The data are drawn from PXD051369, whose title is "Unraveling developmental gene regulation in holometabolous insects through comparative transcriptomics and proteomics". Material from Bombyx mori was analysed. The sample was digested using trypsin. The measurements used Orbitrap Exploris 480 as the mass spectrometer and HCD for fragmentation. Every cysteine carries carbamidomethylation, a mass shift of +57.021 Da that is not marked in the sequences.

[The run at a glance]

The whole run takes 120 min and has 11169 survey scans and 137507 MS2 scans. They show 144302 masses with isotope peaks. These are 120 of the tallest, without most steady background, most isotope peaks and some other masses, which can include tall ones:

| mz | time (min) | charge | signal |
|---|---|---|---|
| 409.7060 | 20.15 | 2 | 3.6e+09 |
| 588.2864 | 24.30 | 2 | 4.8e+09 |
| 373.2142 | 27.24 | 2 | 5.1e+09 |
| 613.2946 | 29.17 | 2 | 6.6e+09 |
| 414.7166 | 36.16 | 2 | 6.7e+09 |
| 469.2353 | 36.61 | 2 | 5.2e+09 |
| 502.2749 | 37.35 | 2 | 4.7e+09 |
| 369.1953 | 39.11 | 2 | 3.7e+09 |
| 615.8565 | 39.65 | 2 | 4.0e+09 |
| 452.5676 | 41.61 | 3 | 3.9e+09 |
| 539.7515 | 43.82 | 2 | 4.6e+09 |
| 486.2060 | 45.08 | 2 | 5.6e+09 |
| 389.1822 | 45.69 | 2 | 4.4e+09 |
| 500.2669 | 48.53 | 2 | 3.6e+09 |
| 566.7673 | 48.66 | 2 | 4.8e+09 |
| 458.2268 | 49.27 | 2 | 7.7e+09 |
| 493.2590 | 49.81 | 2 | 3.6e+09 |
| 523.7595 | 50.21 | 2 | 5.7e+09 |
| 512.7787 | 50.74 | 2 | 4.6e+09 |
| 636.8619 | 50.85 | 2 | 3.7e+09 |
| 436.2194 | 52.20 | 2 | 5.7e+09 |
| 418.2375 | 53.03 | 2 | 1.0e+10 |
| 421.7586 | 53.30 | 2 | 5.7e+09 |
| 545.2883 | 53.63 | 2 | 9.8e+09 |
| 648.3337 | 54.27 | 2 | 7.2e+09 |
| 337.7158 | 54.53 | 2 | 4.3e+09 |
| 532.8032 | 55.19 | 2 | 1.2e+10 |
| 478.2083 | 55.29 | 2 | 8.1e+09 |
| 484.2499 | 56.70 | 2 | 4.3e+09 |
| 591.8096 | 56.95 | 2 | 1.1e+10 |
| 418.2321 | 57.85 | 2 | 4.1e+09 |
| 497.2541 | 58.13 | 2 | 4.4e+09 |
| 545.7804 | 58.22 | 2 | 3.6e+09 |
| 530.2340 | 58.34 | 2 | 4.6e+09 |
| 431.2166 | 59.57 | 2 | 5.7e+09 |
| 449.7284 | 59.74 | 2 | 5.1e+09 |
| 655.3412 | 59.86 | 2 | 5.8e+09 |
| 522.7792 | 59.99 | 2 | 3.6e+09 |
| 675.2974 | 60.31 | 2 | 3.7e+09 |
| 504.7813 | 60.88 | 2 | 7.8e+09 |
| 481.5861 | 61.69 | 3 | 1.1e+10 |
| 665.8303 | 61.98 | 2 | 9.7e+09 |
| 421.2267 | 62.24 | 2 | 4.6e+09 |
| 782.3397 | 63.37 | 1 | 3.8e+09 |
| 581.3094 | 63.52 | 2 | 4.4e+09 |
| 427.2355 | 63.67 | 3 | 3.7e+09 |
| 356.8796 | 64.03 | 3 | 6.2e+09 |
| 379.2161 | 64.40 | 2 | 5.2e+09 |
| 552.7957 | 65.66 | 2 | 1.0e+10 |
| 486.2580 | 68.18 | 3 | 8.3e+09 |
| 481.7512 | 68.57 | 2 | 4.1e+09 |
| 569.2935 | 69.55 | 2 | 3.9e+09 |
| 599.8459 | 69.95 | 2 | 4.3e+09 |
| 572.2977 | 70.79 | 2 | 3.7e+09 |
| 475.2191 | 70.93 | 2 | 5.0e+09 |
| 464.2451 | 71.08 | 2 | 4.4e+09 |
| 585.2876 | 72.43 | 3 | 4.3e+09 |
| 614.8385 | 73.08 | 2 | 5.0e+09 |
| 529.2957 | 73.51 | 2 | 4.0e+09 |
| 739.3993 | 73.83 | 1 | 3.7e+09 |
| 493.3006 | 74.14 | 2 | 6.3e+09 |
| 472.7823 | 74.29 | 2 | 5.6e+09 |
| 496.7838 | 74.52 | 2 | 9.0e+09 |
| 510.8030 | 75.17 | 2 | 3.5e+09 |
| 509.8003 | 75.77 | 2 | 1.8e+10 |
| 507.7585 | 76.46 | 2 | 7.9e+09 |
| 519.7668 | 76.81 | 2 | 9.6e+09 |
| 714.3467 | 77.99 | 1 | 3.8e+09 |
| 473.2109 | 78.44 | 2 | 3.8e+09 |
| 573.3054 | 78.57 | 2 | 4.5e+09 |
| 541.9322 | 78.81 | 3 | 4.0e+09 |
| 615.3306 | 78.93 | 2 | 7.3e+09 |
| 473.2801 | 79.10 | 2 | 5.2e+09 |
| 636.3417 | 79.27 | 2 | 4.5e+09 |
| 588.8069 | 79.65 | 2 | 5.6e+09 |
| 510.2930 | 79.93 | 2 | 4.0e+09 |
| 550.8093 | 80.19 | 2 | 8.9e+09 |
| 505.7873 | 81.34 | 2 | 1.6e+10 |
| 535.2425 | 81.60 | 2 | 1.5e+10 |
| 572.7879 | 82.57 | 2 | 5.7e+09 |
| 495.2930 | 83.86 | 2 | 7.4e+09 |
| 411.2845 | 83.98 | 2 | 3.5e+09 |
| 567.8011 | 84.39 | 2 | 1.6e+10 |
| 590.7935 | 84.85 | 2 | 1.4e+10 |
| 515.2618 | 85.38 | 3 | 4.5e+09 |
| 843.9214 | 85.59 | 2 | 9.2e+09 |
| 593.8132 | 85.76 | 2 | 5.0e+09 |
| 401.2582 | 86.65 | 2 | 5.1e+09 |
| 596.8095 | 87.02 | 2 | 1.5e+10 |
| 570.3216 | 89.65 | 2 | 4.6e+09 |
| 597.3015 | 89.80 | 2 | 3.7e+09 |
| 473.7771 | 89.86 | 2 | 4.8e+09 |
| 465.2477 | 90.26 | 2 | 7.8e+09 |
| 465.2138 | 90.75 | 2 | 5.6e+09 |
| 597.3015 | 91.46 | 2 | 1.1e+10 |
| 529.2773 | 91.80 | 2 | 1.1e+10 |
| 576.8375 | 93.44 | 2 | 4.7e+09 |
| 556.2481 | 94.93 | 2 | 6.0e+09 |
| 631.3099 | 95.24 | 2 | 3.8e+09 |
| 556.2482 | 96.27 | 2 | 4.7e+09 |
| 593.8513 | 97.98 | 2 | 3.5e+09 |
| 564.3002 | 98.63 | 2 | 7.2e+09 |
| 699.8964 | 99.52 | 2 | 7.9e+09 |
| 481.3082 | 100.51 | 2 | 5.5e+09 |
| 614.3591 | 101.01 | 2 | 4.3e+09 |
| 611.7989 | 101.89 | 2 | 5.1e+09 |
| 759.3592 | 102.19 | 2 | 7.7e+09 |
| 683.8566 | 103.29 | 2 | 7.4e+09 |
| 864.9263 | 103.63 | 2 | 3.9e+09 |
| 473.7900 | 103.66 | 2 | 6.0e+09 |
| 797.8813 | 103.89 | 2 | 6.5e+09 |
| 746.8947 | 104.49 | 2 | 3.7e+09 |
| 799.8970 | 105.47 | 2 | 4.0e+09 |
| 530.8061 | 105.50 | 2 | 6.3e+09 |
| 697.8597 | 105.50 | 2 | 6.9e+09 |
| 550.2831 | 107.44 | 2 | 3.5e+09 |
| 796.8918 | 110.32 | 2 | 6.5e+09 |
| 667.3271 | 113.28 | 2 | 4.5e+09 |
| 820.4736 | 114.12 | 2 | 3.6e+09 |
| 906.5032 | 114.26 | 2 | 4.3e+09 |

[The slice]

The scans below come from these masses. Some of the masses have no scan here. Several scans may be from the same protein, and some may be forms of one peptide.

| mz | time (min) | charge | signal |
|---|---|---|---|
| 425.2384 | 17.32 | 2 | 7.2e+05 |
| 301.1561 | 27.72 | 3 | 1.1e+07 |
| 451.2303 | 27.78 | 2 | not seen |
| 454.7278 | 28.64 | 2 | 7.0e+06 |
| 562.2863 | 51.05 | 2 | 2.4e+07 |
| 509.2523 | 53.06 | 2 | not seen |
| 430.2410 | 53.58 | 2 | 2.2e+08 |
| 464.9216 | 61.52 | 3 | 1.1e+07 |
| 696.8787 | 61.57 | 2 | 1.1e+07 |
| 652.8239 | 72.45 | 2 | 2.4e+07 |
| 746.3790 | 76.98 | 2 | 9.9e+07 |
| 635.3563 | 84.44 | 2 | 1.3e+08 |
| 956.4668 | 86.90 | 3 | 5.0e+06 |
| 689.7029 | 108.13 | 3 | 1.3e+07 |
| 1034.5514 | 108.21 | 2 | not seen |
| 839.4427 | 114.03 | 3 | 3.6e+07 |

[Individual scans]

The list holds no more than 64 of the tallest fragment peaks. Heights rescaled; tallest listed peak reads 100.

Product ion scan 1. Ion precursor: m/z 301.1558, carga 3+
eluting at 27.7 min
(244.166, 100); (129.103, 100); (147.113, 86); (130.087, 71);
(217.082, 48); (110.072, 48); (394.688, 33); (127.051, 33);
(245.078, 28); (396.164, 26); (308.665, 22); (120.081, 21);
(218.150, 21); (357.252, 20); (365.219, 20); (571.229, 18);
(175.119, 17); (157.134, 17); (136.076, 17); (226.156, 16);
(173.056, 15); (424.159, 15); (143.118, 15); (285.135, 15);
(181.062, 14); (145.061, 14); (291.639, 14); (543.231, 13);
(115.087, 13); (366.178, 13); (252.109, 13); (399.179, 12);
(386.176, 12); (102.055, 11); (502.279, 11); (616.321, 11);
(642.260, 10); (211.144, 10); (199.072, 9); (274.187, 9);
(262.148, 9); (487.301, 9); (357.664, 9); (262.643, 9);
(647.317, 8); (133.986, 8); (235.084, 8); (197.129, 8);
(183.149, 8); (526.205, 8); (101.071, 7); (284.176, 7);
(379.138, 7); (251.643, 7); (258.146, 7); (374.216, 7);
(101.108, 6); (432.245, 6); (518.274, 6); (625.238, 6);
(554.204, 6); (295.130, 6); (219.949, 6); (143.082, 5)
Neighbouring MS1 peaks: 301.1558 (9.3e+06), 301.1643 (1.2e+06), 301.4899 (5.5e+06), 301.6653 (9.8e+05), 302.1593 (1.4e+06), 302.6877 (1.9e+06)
What it could be: {"LGDNHFAK": 0.99}
From: UTP--glucose-1-phosphate uridylyltransferase (A0A8R1WMA5)
Peak annotations: 101.11 [imm(K)], 110.07 [imm(H)], 120.08 [imm(F)], 129.10 [y1-H2O], 130.09 [y1-NH3], 143.12 [a2], 147.11 [y1], 218.15 [y2], 251.64 [y4++], 258.15 [a3], 308.67 [y5++], 357.66 [y6-NH3++], 365.22 [y3], 366.18 [y6++], 386.18 [y7-NH3++], 394.69 [y7++], 399.18 [internal NHF], 424.16 [internal GDNH], 502.28 [y4], 616.32 [y5]

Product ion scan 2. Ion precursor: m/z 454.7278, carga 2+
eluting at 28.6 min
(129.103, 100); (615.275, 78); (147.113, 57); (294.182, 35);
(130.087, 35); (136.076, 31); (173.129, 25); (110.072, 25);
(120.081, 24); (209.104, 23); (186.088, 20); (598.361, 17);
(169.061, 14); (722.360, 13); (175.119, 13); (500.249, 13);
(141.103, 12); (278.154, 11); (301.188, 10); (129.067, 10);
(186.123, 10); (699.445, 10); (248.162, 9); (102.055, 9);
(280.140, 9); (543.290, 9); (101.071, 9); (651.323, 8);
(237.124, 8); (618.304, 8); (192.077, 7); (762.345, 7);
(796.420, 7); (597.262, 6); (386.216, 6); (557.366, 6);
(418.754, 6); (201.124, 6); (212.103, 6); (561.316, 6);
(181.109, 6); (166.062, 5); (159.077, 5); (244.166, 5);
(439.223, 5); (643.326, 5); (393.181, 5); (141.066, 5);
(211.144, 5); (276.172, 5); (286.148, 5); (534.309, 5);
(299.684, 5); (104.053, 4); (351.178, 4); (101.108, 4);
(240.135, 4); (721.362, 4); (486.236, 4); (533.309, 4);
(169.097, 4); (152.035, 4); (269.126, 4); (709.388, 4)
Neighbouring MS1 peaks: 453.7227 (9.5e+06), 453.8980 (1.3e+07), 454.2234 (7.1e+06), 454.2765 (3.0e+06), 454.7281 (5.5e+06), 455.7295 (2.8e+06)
What it could be: {"ERVDDFK": 0.70}
From: UTP--glucose-1-phosphate uridylyltransferase (A0A8R1WMA5), if the peptide is right
Peak annotations: 101.11 [imm(K)], 102.06 [a1], 120.08 [imm(F)], 129.10 [y1-H2O], 130.09 [y1-NH3], 147.11 [y1], 269.13 [b2-NH3], 276.17 [y2-H2O], 294.18 [y2], 486.24 [internal RVDD], 500.25 [b4], 597.26 [b5-H2O], 615.28 [b5], 762.35 [b6]

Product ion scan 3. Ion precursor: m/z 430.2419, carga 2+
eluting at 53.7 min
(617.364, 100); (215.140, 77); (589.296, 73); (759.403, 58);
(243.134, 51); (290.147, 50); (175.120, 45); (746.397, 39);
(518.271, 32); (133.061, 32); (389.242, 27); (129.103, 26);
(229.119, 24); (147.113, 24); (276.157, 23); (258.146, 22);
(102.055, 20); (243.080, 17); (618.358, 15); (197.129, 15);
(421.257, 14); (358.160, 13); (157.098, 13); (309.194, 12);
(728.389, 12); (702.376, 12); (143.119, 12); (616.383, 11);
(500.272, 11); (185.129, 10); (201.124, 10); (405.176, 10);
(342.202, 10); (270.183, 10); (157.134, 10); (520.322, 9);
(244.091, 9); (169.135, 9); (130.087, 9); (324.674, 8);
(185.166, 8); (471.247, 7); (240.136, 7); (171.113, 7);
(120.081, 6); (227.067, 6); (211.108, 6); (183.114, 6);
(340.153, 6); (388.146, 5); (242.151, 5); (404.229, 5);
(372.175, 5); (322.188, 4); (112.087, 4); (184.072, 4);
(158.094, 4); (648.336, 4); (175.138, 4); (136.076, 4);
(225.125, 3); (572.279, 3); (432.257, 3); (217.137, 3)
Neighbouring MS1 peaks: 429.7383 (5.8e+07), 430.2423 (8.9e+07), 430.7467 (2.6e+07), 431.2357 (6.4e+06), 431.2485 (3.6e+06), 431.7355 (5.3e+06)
What it could be: {"LEVELEK": 0.95}
From: UTP--glucose-1-phosphate uridylyltransferase (A0A8R1WMA5)
Peak annotations: 102.06 [imm(E)], 129.10 [y1-H2O], 130.09 [y1-NH3], 147.11 [y1], 215.14 [a2], 225.13 [b2-H2O], 243.13 [b2], 258.15 [y2-H2O], 276.16 [y2], 340.15 [internal EVE-H2O], 342.20 [b3], 358.16 [internal EVE], 389.24 [y3], 471.25 [b4], 500.27 [y4-H2O], 728.39 [y6-H2O], 746.40 [y6]
Further peaks fit a co-eluting peptide: VGIALDDR, charge 2, m/z 429.74; its peaks: 157.10 [b2], 175.12 [y1], 270.18 [b3], 290.15 [y2], 405.18 [y3], 589.30 [y5], 702.38 [y6], 759.40 [y7]

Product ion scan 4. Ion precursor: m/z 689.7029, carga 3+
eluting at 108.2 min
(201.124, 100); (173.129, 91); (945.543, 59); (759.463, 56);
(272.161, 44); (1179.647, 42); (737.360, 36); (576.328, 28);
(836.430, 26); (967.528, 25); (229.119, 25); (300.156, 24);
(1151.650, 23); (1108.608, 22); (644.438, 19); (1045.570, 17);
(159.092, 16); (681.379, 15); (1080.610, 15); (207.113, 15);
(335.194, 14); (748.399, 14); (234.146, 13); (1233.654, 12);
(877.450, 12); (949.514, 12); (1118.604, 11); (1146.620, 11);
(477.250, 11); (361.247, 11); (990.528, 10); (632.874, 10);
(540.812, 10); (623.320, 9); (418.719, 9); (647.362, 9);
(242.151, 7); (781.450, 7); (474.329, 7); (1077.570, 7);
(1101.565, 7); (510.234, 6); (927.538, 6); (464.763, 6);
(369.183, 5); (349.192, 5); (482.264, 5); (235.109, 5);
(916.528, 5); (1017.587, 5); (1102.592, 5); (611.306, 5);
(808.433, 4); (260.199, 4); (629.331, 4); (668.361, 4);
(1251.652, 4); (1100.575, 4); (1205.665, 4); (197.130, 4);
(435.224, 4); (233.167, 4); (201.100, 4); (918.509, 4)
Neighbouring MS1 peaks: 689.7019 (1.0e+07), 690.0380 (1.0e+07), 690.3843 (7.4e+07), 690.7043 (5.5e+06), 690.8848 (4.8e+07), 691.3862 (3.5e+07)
What it could be: {"HLSDGINVIQLETAVGAAMK": 0.99}
From: UTP--glucose-1-phosphate uridylyltransferase (A0A8R1WMA5)
Peak annotations: 272.16 [internal TAV], 349.19 [y3], 369.18 [b7++], 418.72 [b8++], 477.25 [y5], 510.23 [b5], 576.33 [y6], 623.32 [b6], 647.36 [y7], 737.36 [b7], 748.40 [y8], 808.43 [a8], 836.43 [b8], 877.45 [y9], 949.51 [b9], 990.53 [y10], 1077.57 [b10], 1100.58 [y11-H2O], 1101.57 [y11-NH3], 1118.60 [y11]

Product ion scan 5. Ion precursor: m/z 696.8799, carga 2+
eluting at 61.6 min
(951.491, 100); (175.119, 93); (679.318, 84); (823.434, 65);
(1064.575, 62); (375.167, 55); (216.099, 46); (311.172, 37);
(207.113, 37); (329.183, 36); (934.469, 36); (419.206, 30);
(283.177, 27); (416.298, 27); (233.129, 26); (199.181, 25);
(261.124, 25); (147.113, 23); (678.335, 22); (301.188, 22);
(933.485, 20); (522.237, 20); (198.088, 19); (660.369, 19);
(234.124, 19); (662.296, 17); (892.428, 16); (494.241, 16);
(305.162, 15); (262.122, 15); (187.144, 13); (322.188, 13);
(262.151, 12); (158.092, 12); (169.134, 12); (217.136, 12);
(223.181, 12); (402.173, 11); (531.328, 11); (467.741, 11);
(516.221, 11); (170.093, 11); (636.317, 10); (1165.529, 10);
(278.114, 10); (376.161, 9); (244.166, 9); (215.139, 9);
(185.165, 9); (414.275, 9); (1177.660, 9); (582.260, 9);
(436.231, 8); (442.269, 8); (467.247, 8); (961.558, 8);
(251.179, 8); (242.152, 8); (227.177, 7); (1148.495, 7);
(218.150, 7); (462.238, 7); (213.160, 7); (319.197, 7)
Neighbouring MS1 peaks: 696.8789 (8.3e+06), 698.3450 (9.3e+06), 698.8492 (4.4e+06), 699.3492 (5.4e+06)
What it could be: {"GGTLIQYEDKLR": 0.99}
From: UTP--glucose-1-phosphate uridylyltransferase (A0A8R1WMA5)
Peak annotations: 158.09 [y1-NH3], 175.12 [y1], 187.14 [internal TL-CO], 198.09 [b3-H2O], 199.18 [internal LI-CO], 215.14 [internal TL], 216.10 [b3], 227.18 [internal LI], 242.15 [internal IQ], 301.19 [a4], 311.17 [b4-H2O], 329.18 [b4], 414.28 [a5], 416.30 [y3], 442.27 [b5], 467.25 [y7-H2O++], 467.74 [y7-NH3++], 531.33 [y4], 660.37 [y5], 823.43 [y6], 933.49 [y7-H2O], 934.47 [y7-NH3], 951.49 [y7], 1064.58 [y8], 1177.66 [y9]

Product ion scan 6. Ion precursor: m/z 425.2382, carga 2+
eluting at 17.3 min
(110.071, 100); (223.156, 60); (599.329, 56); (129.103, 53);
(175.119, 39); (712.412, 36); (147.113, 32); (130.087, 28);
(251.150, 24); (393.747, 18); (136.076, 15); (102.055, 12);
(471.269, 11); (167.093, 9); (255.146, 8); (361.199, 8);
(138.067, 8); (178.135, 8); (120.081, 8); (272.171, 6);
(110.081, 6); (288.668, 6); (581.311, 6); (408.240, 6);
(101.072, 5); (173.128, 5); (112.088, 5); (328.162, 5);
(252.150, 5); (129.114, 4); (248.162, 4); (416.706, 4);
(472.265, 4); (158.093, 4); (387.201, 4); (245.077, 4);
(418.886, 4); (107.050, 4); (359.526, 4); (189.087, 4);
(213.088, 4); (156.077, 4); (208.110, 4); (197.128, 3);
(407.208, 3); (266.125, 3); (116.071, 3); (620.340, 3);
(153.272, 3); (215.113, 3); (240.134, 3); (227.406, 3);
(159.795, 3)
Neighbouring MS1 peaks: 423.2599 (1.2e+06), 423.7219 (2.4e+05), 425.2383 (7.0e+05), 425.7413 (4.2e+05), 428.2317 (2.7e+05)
What it could be: {"HIQAQPR": 0.99}
From: GST C-terminal domain-containing protein (A0A8R2AMZ9)
Peak annotations: 101.07 [imm(Q)], 110.07 [imm(H)], 112.09 [imm(R-NH3)], 129.11 [imm(R)], 158.09 [y1-NH3], 175.12 [y1], 223.16 [a2], 251.15 [b2], 255.15 [y2-NH3], 272.17 [y2], 328.16 [internal QAQ], 361.20 [b3-H2O], 471.27 [y4], 599.33 [y5], 712.41 [y6]

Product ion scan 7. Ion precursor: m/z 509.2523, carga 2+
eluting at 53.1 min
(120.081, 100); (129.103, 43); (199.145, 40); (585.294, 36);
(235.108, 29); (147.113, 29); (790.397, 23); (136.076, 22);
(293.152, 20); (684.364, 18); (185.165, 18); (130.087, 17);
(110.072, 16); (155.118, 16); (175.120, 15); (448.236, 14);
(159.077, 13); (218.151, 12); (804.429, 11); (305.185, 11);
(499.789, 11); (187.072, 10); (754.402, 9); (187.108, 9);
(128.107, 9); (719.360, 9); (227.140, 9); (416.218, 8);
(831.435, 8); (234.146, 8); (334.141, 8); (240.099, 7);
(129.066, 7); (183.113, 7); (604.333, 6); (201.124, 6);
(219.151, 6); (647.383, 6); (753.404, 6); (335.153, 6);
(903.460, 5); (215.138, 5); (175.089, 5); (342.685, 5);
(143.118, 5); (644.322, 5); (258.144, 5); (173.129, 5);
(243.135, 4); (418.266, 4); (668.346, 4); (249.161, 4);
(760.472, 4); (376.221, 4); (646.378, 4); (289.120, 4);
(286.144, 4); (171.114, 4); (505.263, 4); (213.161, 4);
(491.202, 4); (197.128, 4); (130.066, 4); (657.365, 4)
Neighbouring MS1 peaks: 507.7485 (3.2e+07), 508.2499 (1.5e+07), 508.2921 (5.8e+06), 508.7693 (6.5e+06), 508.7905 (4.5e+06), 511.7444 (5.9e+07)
What it could be: {"DAFVHLCR": 0.99}
From: GST C-terminal domain-containing protein (A0A8R2AMZ9)
Peak annotations: 110.07 [imm(H)], 120.08 [imm(F)], 159.08 [a2], 175.12 [y1], 187.07 [b2], 293.15 [y4++], 334.14 [b3], 335.15 [y2], 342.69 [y5++], 416.22 [y6++], 448.24 [y3], 585.29 [y4], 684.36 [y5], 831.44 [y6]

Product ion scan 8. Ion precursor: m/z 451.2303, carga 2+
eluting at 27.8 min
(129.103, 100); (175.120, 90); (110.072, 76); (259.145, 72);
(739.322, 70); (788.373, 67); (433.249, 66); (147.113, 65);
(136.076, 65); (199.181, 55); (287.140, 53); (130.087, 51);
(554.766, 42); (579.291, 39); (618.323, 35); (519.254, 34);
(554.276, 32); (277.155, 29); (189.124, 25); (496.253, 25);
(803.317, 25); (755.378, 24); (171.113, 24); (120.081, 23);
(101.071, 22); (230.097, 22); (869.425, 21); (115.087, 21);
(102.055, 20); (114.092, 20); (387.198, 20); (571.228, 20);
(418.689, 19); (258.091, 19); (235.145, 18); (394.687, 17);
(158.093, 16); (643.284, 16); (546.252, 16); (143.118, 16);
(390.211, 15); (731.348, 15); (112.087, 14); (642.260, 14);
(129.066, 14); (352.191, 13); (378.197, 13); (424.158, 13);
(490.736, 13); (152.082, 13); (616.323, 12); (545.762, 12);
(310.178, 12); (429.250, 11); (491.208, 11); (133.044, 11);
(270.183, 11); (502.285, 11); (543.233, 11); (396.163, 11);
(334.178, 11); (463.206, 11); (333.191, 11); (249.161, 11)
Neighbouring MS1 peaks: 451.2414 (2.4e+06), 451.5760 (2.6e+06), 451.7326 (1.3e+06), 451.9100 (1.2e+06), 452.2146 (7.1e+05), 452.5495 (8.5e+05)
Same neutral mass as scan 1, in a different charge state and at about the same time. Shared peaks include that scan's y1, y4, y5 and y7++.
What it could be: {"LGDNHFAK": 0.99}
From: UTP--glucose-1-phosphate uridylyltransferase (A0A8R1WMA5)
Peak annotations: 110.07 [imm(H)], 120.08 [imm(F)], 129.10 [y1-H2O], 130.09 [y1-NH3], 143.12 [a2], 147.11 [y1], 171.11 [b2], 394.69 [y7++], 424.16 [internal GDNH], 502.29 [y4], 616.32 [y5], 731.35 [y6], 788.37 [y7]
Further peaks fit a co-eluting peptide: LLQQNHVESQR, charge 3, m/z 451.24; its peaks: 175.12 [y1], 390.21 [y3], 519.25 [y4], 618.32 [y5], 755.38 [y6], 869.43 [y7]

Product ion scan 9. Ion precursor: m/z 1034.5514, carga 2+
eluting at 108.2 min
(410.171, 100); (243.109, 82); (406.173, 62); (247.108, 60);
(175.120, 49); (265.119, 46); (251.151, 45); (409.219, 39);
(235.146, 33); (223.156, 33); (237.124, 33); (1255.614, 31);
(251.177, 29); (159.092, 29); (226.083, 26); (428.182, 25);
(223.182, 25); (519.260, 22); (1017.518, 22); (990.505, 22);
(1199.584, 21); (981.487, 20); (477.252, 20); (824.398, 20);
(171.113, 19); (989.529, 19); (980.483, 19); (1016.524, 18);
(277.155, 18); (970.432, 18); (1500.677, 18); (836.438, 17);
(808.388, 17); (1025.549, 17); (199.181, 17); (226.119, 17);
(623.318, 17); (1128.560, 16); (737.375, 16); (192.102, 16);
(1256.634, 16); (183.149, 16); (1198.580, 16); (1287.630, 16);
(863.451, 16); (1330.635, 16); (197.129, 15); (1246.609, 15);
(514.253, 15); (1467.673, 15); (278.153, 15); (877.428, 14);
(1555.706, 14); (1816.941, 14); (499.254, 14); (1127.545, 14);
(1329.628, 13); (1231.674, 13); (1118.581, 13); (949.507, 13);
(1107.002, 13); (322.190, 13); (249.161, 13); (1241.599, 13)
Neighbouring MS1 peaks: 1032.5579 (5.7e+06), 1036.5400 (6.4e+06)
What it could be: {"HLSDGINVIQLETAVGAAMK at M+1": 0.70}
From: UTP--glucose-1-phosphate uridylyltransferase (A0A8R1WMA5), if the peptide is right
Peak annotations: 223.16 [a2], 251.15 [b2], 278.15 [y2], 477.25 [y5], 623.32 [b6], 737.38 [b14-H2O++], 836.44 [b8], 877.43 [y9], 949.51 [b9], 1025.55 [precursor-NH3++], 1118.58 [y11], 1231.67 [y12], 1816.94 [y18]

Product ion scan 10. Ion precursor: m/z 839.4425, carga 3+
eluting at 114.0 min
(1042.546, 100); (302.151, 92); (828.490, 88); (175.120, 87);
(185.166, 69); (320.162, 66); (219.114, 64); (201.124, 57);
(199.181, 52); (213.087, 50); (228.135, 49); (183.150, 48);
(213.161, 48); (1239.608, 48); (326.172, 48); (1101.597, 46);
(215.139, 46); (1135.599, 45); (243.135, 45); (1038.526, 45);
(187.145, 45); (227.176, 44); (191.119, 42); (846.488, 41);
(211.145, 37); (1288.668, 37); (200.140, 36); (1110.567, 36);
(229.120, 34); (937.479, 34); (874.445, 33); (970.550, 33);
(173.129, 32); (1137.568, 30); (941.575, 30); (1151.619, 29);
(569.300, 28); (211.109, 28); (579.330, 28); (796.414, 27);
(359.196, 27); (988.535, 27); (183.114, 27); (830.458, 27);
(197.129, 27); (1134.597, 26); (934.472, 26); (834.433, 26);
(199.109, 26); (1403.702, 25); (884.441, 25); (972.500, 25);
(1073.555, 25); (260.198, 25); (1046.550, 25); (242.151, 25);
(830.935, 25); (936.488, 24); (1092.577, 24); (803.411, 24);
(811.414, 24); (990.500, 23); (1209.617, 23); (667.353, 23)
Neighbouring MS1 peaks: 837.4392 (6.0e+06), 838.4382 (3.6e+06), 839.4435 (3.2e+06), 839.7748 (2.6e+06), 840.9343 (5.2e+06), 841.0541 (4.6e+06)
What it could be: {"FATIPDLIELDHLTVSGDVTFGR": 0.99}
From: UTP--glucose-1-phosphate uridylyltransferase (A0A8R1WMA5)
Peak annotations: 175.12 [y1], 191.12 [a2], 219.11 [b2], 302.15 [b3-H2O], 320.16 [b3], 326.17 [internal IPD], 579.33 [y5], 937.48 [y9], 1038.53 [y10], 1042.55 [y19++], 1134.60 [y11-NH3], 1151.62 [y11], 1288.67 [y12], 1403.70 [y13]

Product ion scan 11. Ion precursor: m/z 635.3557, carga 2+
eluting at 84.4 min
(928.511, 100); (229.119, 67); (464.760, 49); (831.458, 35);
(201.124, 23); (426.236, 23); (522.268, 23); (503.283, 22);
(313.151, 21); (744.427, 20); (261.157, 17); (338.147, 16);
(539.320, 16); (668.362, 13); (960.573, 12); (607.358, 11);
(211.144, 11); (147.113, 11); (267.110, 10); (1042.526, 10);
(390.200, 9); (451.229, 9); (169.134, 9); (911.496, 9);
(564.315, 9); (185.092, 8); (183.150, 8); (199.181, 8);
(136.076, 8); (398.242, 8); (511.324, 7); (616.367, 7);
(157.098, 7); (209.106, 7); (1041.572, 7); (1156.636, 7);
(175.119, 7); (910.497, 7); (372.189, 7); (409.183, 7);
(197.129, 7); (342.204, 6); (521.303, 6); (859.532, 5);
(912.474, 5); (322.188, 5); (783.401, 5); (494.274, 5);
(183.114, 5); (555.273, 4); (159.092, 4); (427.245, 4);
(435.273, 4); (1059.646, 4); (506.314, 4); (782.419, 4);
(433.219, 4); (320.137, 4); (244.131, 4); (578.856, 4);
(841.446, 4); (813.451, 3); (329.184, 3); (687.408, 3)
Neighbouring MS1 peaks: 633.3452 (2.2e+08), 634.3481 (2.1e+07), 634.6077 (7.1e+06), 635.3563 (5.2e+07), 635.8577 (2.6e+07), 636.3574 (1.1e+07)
What it could be: {"IDIPSGAILENK": 0.99}
From: UTP--glucose-1-phosphate uridylyltransferase (A0A8R1WMA5)
Peak annotations: 147.11 [y1], 157.10 [internal PS-CO], 183.15 [internal IP-CO], 185.09 [internal PS], 201.12 [a2], 211.14 [internal IP], 229.12 [b2], 244.13 [y2-NH3], 261.16 [y2], 313.15 [internal PSGA], 329.18 [internal SGAI], 342.20 [b3], 372.19 [y3-H2O], 390.20 [y3], 426.24 [internal PSGAI], 464.76 [y9++], 503.28 [y4], 521.30 [y10++], 539.32 [internal PSGAIL], 616.37 [y5], 687.41 [y6], 744.43 [y7], 813.45 [y8-H2O], 831.46 [y8], 910.50 [y9-H2O], 928.51 [y9], 1156.64 [y11]

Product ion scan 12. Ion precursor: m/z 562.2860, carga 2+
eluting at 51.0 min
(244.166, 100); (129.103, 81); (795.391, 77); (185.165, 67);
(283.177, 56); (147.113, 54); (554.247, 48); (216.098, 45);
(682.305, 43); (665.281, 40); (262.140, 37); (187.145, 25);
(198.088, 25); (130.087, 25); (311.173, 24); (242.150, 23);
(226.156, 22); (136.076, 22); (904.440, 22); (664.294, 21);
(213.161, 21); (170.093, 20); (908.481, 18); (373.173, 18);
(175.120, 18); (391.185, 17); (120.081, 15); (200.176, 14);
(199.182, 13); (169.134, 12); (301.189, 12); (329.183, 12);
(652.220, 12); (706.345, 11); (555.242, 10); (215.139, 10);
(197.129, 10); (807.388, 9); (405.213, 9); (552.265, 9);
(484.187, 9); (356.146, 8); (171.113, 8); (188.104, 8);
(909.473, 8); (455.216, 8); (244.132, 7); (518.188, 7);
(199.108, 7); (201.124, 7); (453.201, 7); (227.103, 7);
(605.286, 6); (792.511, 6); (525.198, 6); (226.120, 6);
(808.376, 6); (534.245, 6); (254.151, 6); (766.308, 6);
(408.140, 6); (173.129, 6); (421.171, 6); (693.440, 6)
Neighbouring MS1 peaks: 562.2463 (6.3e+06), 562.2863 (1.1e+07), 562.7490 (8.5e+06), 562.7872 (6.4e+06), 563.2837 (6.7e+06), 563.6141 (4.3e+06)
Against scan 5, the neutral mass is about 269.19 Da lighter. Recurring here: scan 5's b3 and b4. Shifted by that mass: scan 5's y3 to 147.11 (y1 here), y4 to 262.14 (y2 here), y5 to 391.19 (y3 here), y6 to 554.25 (y4 here), y7 to 682.31 (y5 here).
What it could be: {"GGTLIQYEDK": 0.99}
From: UTP--glucose-1-phosphate uridylyltransferase (A0A8R1WMA5)
Peak annotations: 129.10 [y1-H2O], 130.09 [y1-NH3], 136.08 [imm(Y)], 147.11 [y1], 187.15 [internal TL-CO], 188.10 [a3], 197.13 [internal TL-H2O], 198.09 [b3-H2O], 215.14 [internal TL], 216.10 [b3], 242.15 [internal IQ], 244.13 [y2-H2O], 262.14 [y2], 301.19 [a4], 311.17 [b4-H2O], 329.18 [b4], 373.17 [y3-H2O], 391.19 [y3], 405.21 [internal IQY], 408.14 [internal YED], 421.17 [internal QYE], 554.25 [y4], 664.29 [y5-H2O], 665.28 [y5-NH3], 682.31 [y5], 795.39 [y6], 908.48 [y7]

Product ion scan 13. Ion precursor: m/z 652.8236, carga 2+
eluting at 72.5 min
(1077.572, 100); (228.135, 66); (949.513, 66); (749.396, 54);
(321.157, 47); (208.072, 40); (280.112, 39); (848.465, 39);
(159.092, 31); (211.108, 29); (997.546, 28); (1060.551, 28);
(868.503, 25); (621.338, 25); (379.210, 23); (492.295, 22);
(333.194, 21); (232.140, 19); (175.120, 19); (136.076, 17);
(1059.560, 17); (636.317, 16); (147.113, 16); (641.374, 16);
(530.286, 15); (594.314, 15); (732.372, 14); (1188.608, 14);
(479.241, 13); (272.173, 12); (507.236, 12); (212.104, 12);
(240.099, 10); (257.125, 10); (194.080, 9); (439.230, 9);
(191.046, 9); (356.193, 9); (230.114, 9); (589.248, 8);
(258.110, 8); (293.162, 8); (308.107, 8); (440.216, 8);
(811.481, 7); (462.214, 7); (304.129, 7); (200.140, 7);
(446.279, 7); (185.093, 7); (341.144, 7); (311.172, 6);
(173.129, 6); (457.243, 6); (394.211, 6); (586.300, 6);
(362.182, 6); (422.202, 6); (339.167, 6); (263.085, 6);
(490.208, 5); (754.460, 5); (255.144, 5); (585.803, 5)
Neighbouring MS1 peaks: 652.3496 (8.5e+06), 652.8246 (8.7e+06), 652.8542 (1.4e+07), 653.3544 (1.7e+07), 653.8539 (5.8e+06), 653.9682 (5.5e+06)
What it could be: {"CFEGGIGVNVPR": 0.90}
From: UTP--glucose-1-phosphate uridylyltransferase (A0A8R1WMA5)
Peak annotations: 175.12 [y1], 255.14 [y2-NH3], 272.17 [y2], 280.11 [a2], 308.11 [b2], 641.37 [y6], 754.46 [y7], 811.48 [y8], 868.50 [y9], 997.55 [y10]

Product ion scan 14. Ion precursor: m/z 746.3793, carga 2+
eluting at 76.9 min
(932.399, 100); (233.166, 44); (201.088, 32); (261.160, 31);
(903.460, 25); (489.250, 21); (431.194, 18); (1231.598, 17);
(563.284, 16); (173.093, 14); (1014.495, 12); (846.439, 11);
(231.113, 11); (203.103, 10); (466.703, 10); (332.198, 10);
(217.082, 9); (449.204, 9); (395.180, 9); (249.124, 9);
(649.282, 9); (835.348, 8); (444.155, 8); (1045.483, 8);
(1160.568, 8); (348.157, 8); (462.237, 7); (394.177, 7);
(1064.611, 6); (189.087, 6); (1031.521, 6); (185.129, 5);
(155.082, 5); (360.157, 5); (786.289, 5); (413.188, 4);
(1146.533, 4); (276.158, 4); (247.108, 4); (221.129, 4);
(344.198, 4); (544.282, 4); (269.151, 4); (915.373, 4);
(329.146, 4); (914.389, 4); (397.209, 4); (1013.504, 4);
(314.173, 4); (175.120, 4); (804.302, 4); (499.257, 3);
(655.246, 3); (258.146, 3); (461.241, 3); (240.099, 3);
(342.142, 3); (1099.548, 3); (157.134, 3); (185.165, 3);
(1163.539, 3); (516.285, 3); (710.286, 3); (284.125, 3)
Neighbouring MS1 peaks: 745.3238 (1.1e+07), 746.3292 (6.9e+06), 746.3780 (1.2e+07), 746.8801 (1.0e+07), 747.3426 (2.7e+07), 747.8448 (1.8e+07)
What it could be: {"FLAEQGPSVTWEK": 0.99}
From: UTP--glucose-1-phosphate uridylyltransferase (A0A8R1WMA5)
Peak annotations: 233.17 [a2], 258.15 [y2-H2O], 261.16 [b2], 276.16 [y2], 314.17 [internal LAE], 329.15 [internal AEQ], 332.20 [b3], 461.24 [b4], 462.24 [y3], 563.28 [y4], 846.44 [y7], 903.46 [y8], 1013.50 [b10-NH3], 1014.50 [y9-NH3], 1031.52 [y9], 1160.57 [y10], 1231.60 [y11]

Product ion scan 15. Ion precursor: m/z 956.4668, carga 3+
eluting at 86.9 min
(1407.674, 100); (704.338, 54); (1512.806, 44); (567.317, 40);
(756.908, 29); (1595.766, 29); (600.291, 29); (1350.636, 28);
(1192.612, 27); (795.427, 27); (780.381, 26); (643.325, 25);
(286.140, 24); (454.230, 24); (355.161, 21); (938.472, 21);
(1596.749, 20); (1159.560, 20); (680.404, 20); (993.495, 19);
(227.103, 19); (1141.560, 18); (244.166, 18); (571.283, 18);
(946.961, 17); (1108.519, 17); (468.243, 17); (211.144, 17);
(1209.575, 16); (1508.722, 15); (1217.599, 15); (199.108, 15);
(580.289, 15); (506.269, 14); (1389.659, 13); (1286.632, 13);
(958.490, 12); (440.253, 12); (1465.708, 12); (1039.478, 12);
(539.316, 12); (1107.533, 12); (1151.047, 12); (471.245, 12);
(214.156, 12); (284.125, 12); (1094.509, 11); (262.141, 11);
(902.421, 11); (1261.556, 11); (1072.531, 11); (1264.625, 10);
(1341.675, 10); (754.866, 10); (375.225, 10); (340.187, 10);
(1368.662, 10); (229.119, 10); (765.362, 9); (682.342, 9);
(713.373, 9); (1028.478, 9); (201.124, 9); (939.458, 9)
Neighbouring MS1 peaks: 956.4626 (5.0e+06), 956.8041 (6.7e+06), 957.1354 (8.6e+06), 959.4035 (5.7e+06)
What it could be: {"LPEGAVIDYNSLSTPTTDNVHHMLDK": 0.95}
From: UTP--glucose-1-phosphate uridylyltransferase (A0A8R1WMA5)
Peak annotations: 199.11 [internal TP], 201.12 [internal SL], 211.14 [b2], 227.10 [internal PE], 229.12 [internal ID], 262.14 [y2], 284.13 [internal PEG], 286.14 [internal STP], 340.19 [b3], 355.16 [internal PEGA], 375.23 [y3], 440.25 [a5], 454.23 [internal PEGAV], 468.24 [b5], 506.27 [y4], 567.32 [b6], 643.33 [y5], 680.40 [b7], 704.34 [y12++], 754.87 [y13++], 780.38 [y6], 795.43 [b8], 946.96 [y17-NH3++], 958.49 [b9], 993.50 [y8], 1028.48 [y18-NH3++], 1072.53 [b10], 1094.51 [y19++], 1108.52 [y9], 1141.56 [b11-H2O], 1151.05 [y20++], 1159.56 [b11], 1209.58 [y10], 1264.63 [y23++], 1341.68 [b13-H2O], 1368.66 [y25-H2O++], 1389.66 [y12-H2O], 1407.67 [y12], 1508.72 [y13], 1595.77 [y14]

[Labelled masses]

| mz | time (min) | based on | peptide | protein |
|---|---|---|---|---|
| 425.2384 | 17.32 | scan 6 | HIQAQPR | GST C-terminal domain-containing protein (A0A8R2AMZ9) |
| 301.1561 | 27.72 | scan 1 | LGDNHFAK | UTP--glucose-1-phosphate uridylyltransferase (A0A8R1WMA5) |
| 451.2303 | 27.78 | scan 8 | LGDNHFAK | UTP--glucose-1-phosphate uridylyltransferase (A0A8R1WMA5) |
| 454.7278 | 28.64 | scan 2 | ERVDDFK (uncertain) | UTP--glucose-1-phosphate uridylyltransferase (A0A8R1WMA5), if the peptide is right |
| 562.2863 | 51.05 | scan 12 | GGTLIQYEDK | UTP--glucose-1-phosphate uridylyltransferase (A0A8R1WMA5) |
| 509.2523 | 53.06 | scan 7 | DAFVHLCR | GST C-terminal domain-containing protein (A0A8R2AMZ9) |
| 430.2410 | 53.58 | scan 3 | LEVELEK | UTP--glucose-1-phosphate uridylyltransferase (A0A8R1WMA5) |
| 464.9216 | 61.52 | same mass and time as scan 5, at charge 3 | GGTLIQYEDKLR | UTP--glucose-1-phosphate uridylyltransferase (A0A8R1WMA5) |
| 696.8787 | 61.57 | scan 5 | GGTLIQYEDKLR | UTP--glucose-1-phosphate uridylyltransferase (A0A8R1WMA5) |
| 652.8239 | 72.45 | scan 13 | CFEGGIGVNVPR | UTP--glucose-1-phosphate uridylyltransferase (A0A8R1WMA5) |
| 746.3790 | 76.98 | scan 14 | FLAEQGPSVTWEK | UTP--glucose-1-phosphate uridylyltransferase (A0A8R1WMA5) |
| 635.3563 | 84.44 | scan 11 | IDIPSGAILENK | UTP--glucose-1-phosphate uridylyltransferase (A0A8R1WMA5) |
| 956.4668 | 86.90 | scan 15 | LPEGAVIDYNSLSTPTTDNVHHMLDK | UTP--glucose-1-phosphate uridylyltransferase (A0A8R1WMA5) |
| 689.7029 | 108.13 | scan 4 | HLSDGINVIQLETAVGAAMK | UTP--glucose-1-phosphate uridylyltransferase (A0A8R1WMA5) |
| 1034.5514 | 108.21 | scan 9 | HLSDGINVIQLETAVGAAMK at M+1 (uncertain) | UTP--glucose-1-phosphate uridylyltransferase (A0A8R1WMA5), if the peptide is right |
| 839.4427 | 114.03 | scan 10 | FATIPDLIELDHLTVSGDVTFGR | UTP--glucose-1-phosphate uridylyltransferase (A0A8R1WMA5) |

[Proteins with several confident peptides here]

- Scans 1, 3, 4, 5, 8, 10, 11, 12, 13, 14 and 15: 10 peptides of UTP--glucose-1-phosphate uridylyltransferase (A0A8R1WMA5). These scans cover residues 46-52, 79-91, 95-120, 305-316, 371-402, 445-452, 460-482 and 500-511 of its 522 residues. Scans 2 and 9 may belong here too.
- Scans 6 and 7: 2 peptides of GST C-terminal domain-containing protein (A0A8R2AMZ9). These scans cover residues 136-143 and 147-153 of its 176 residues.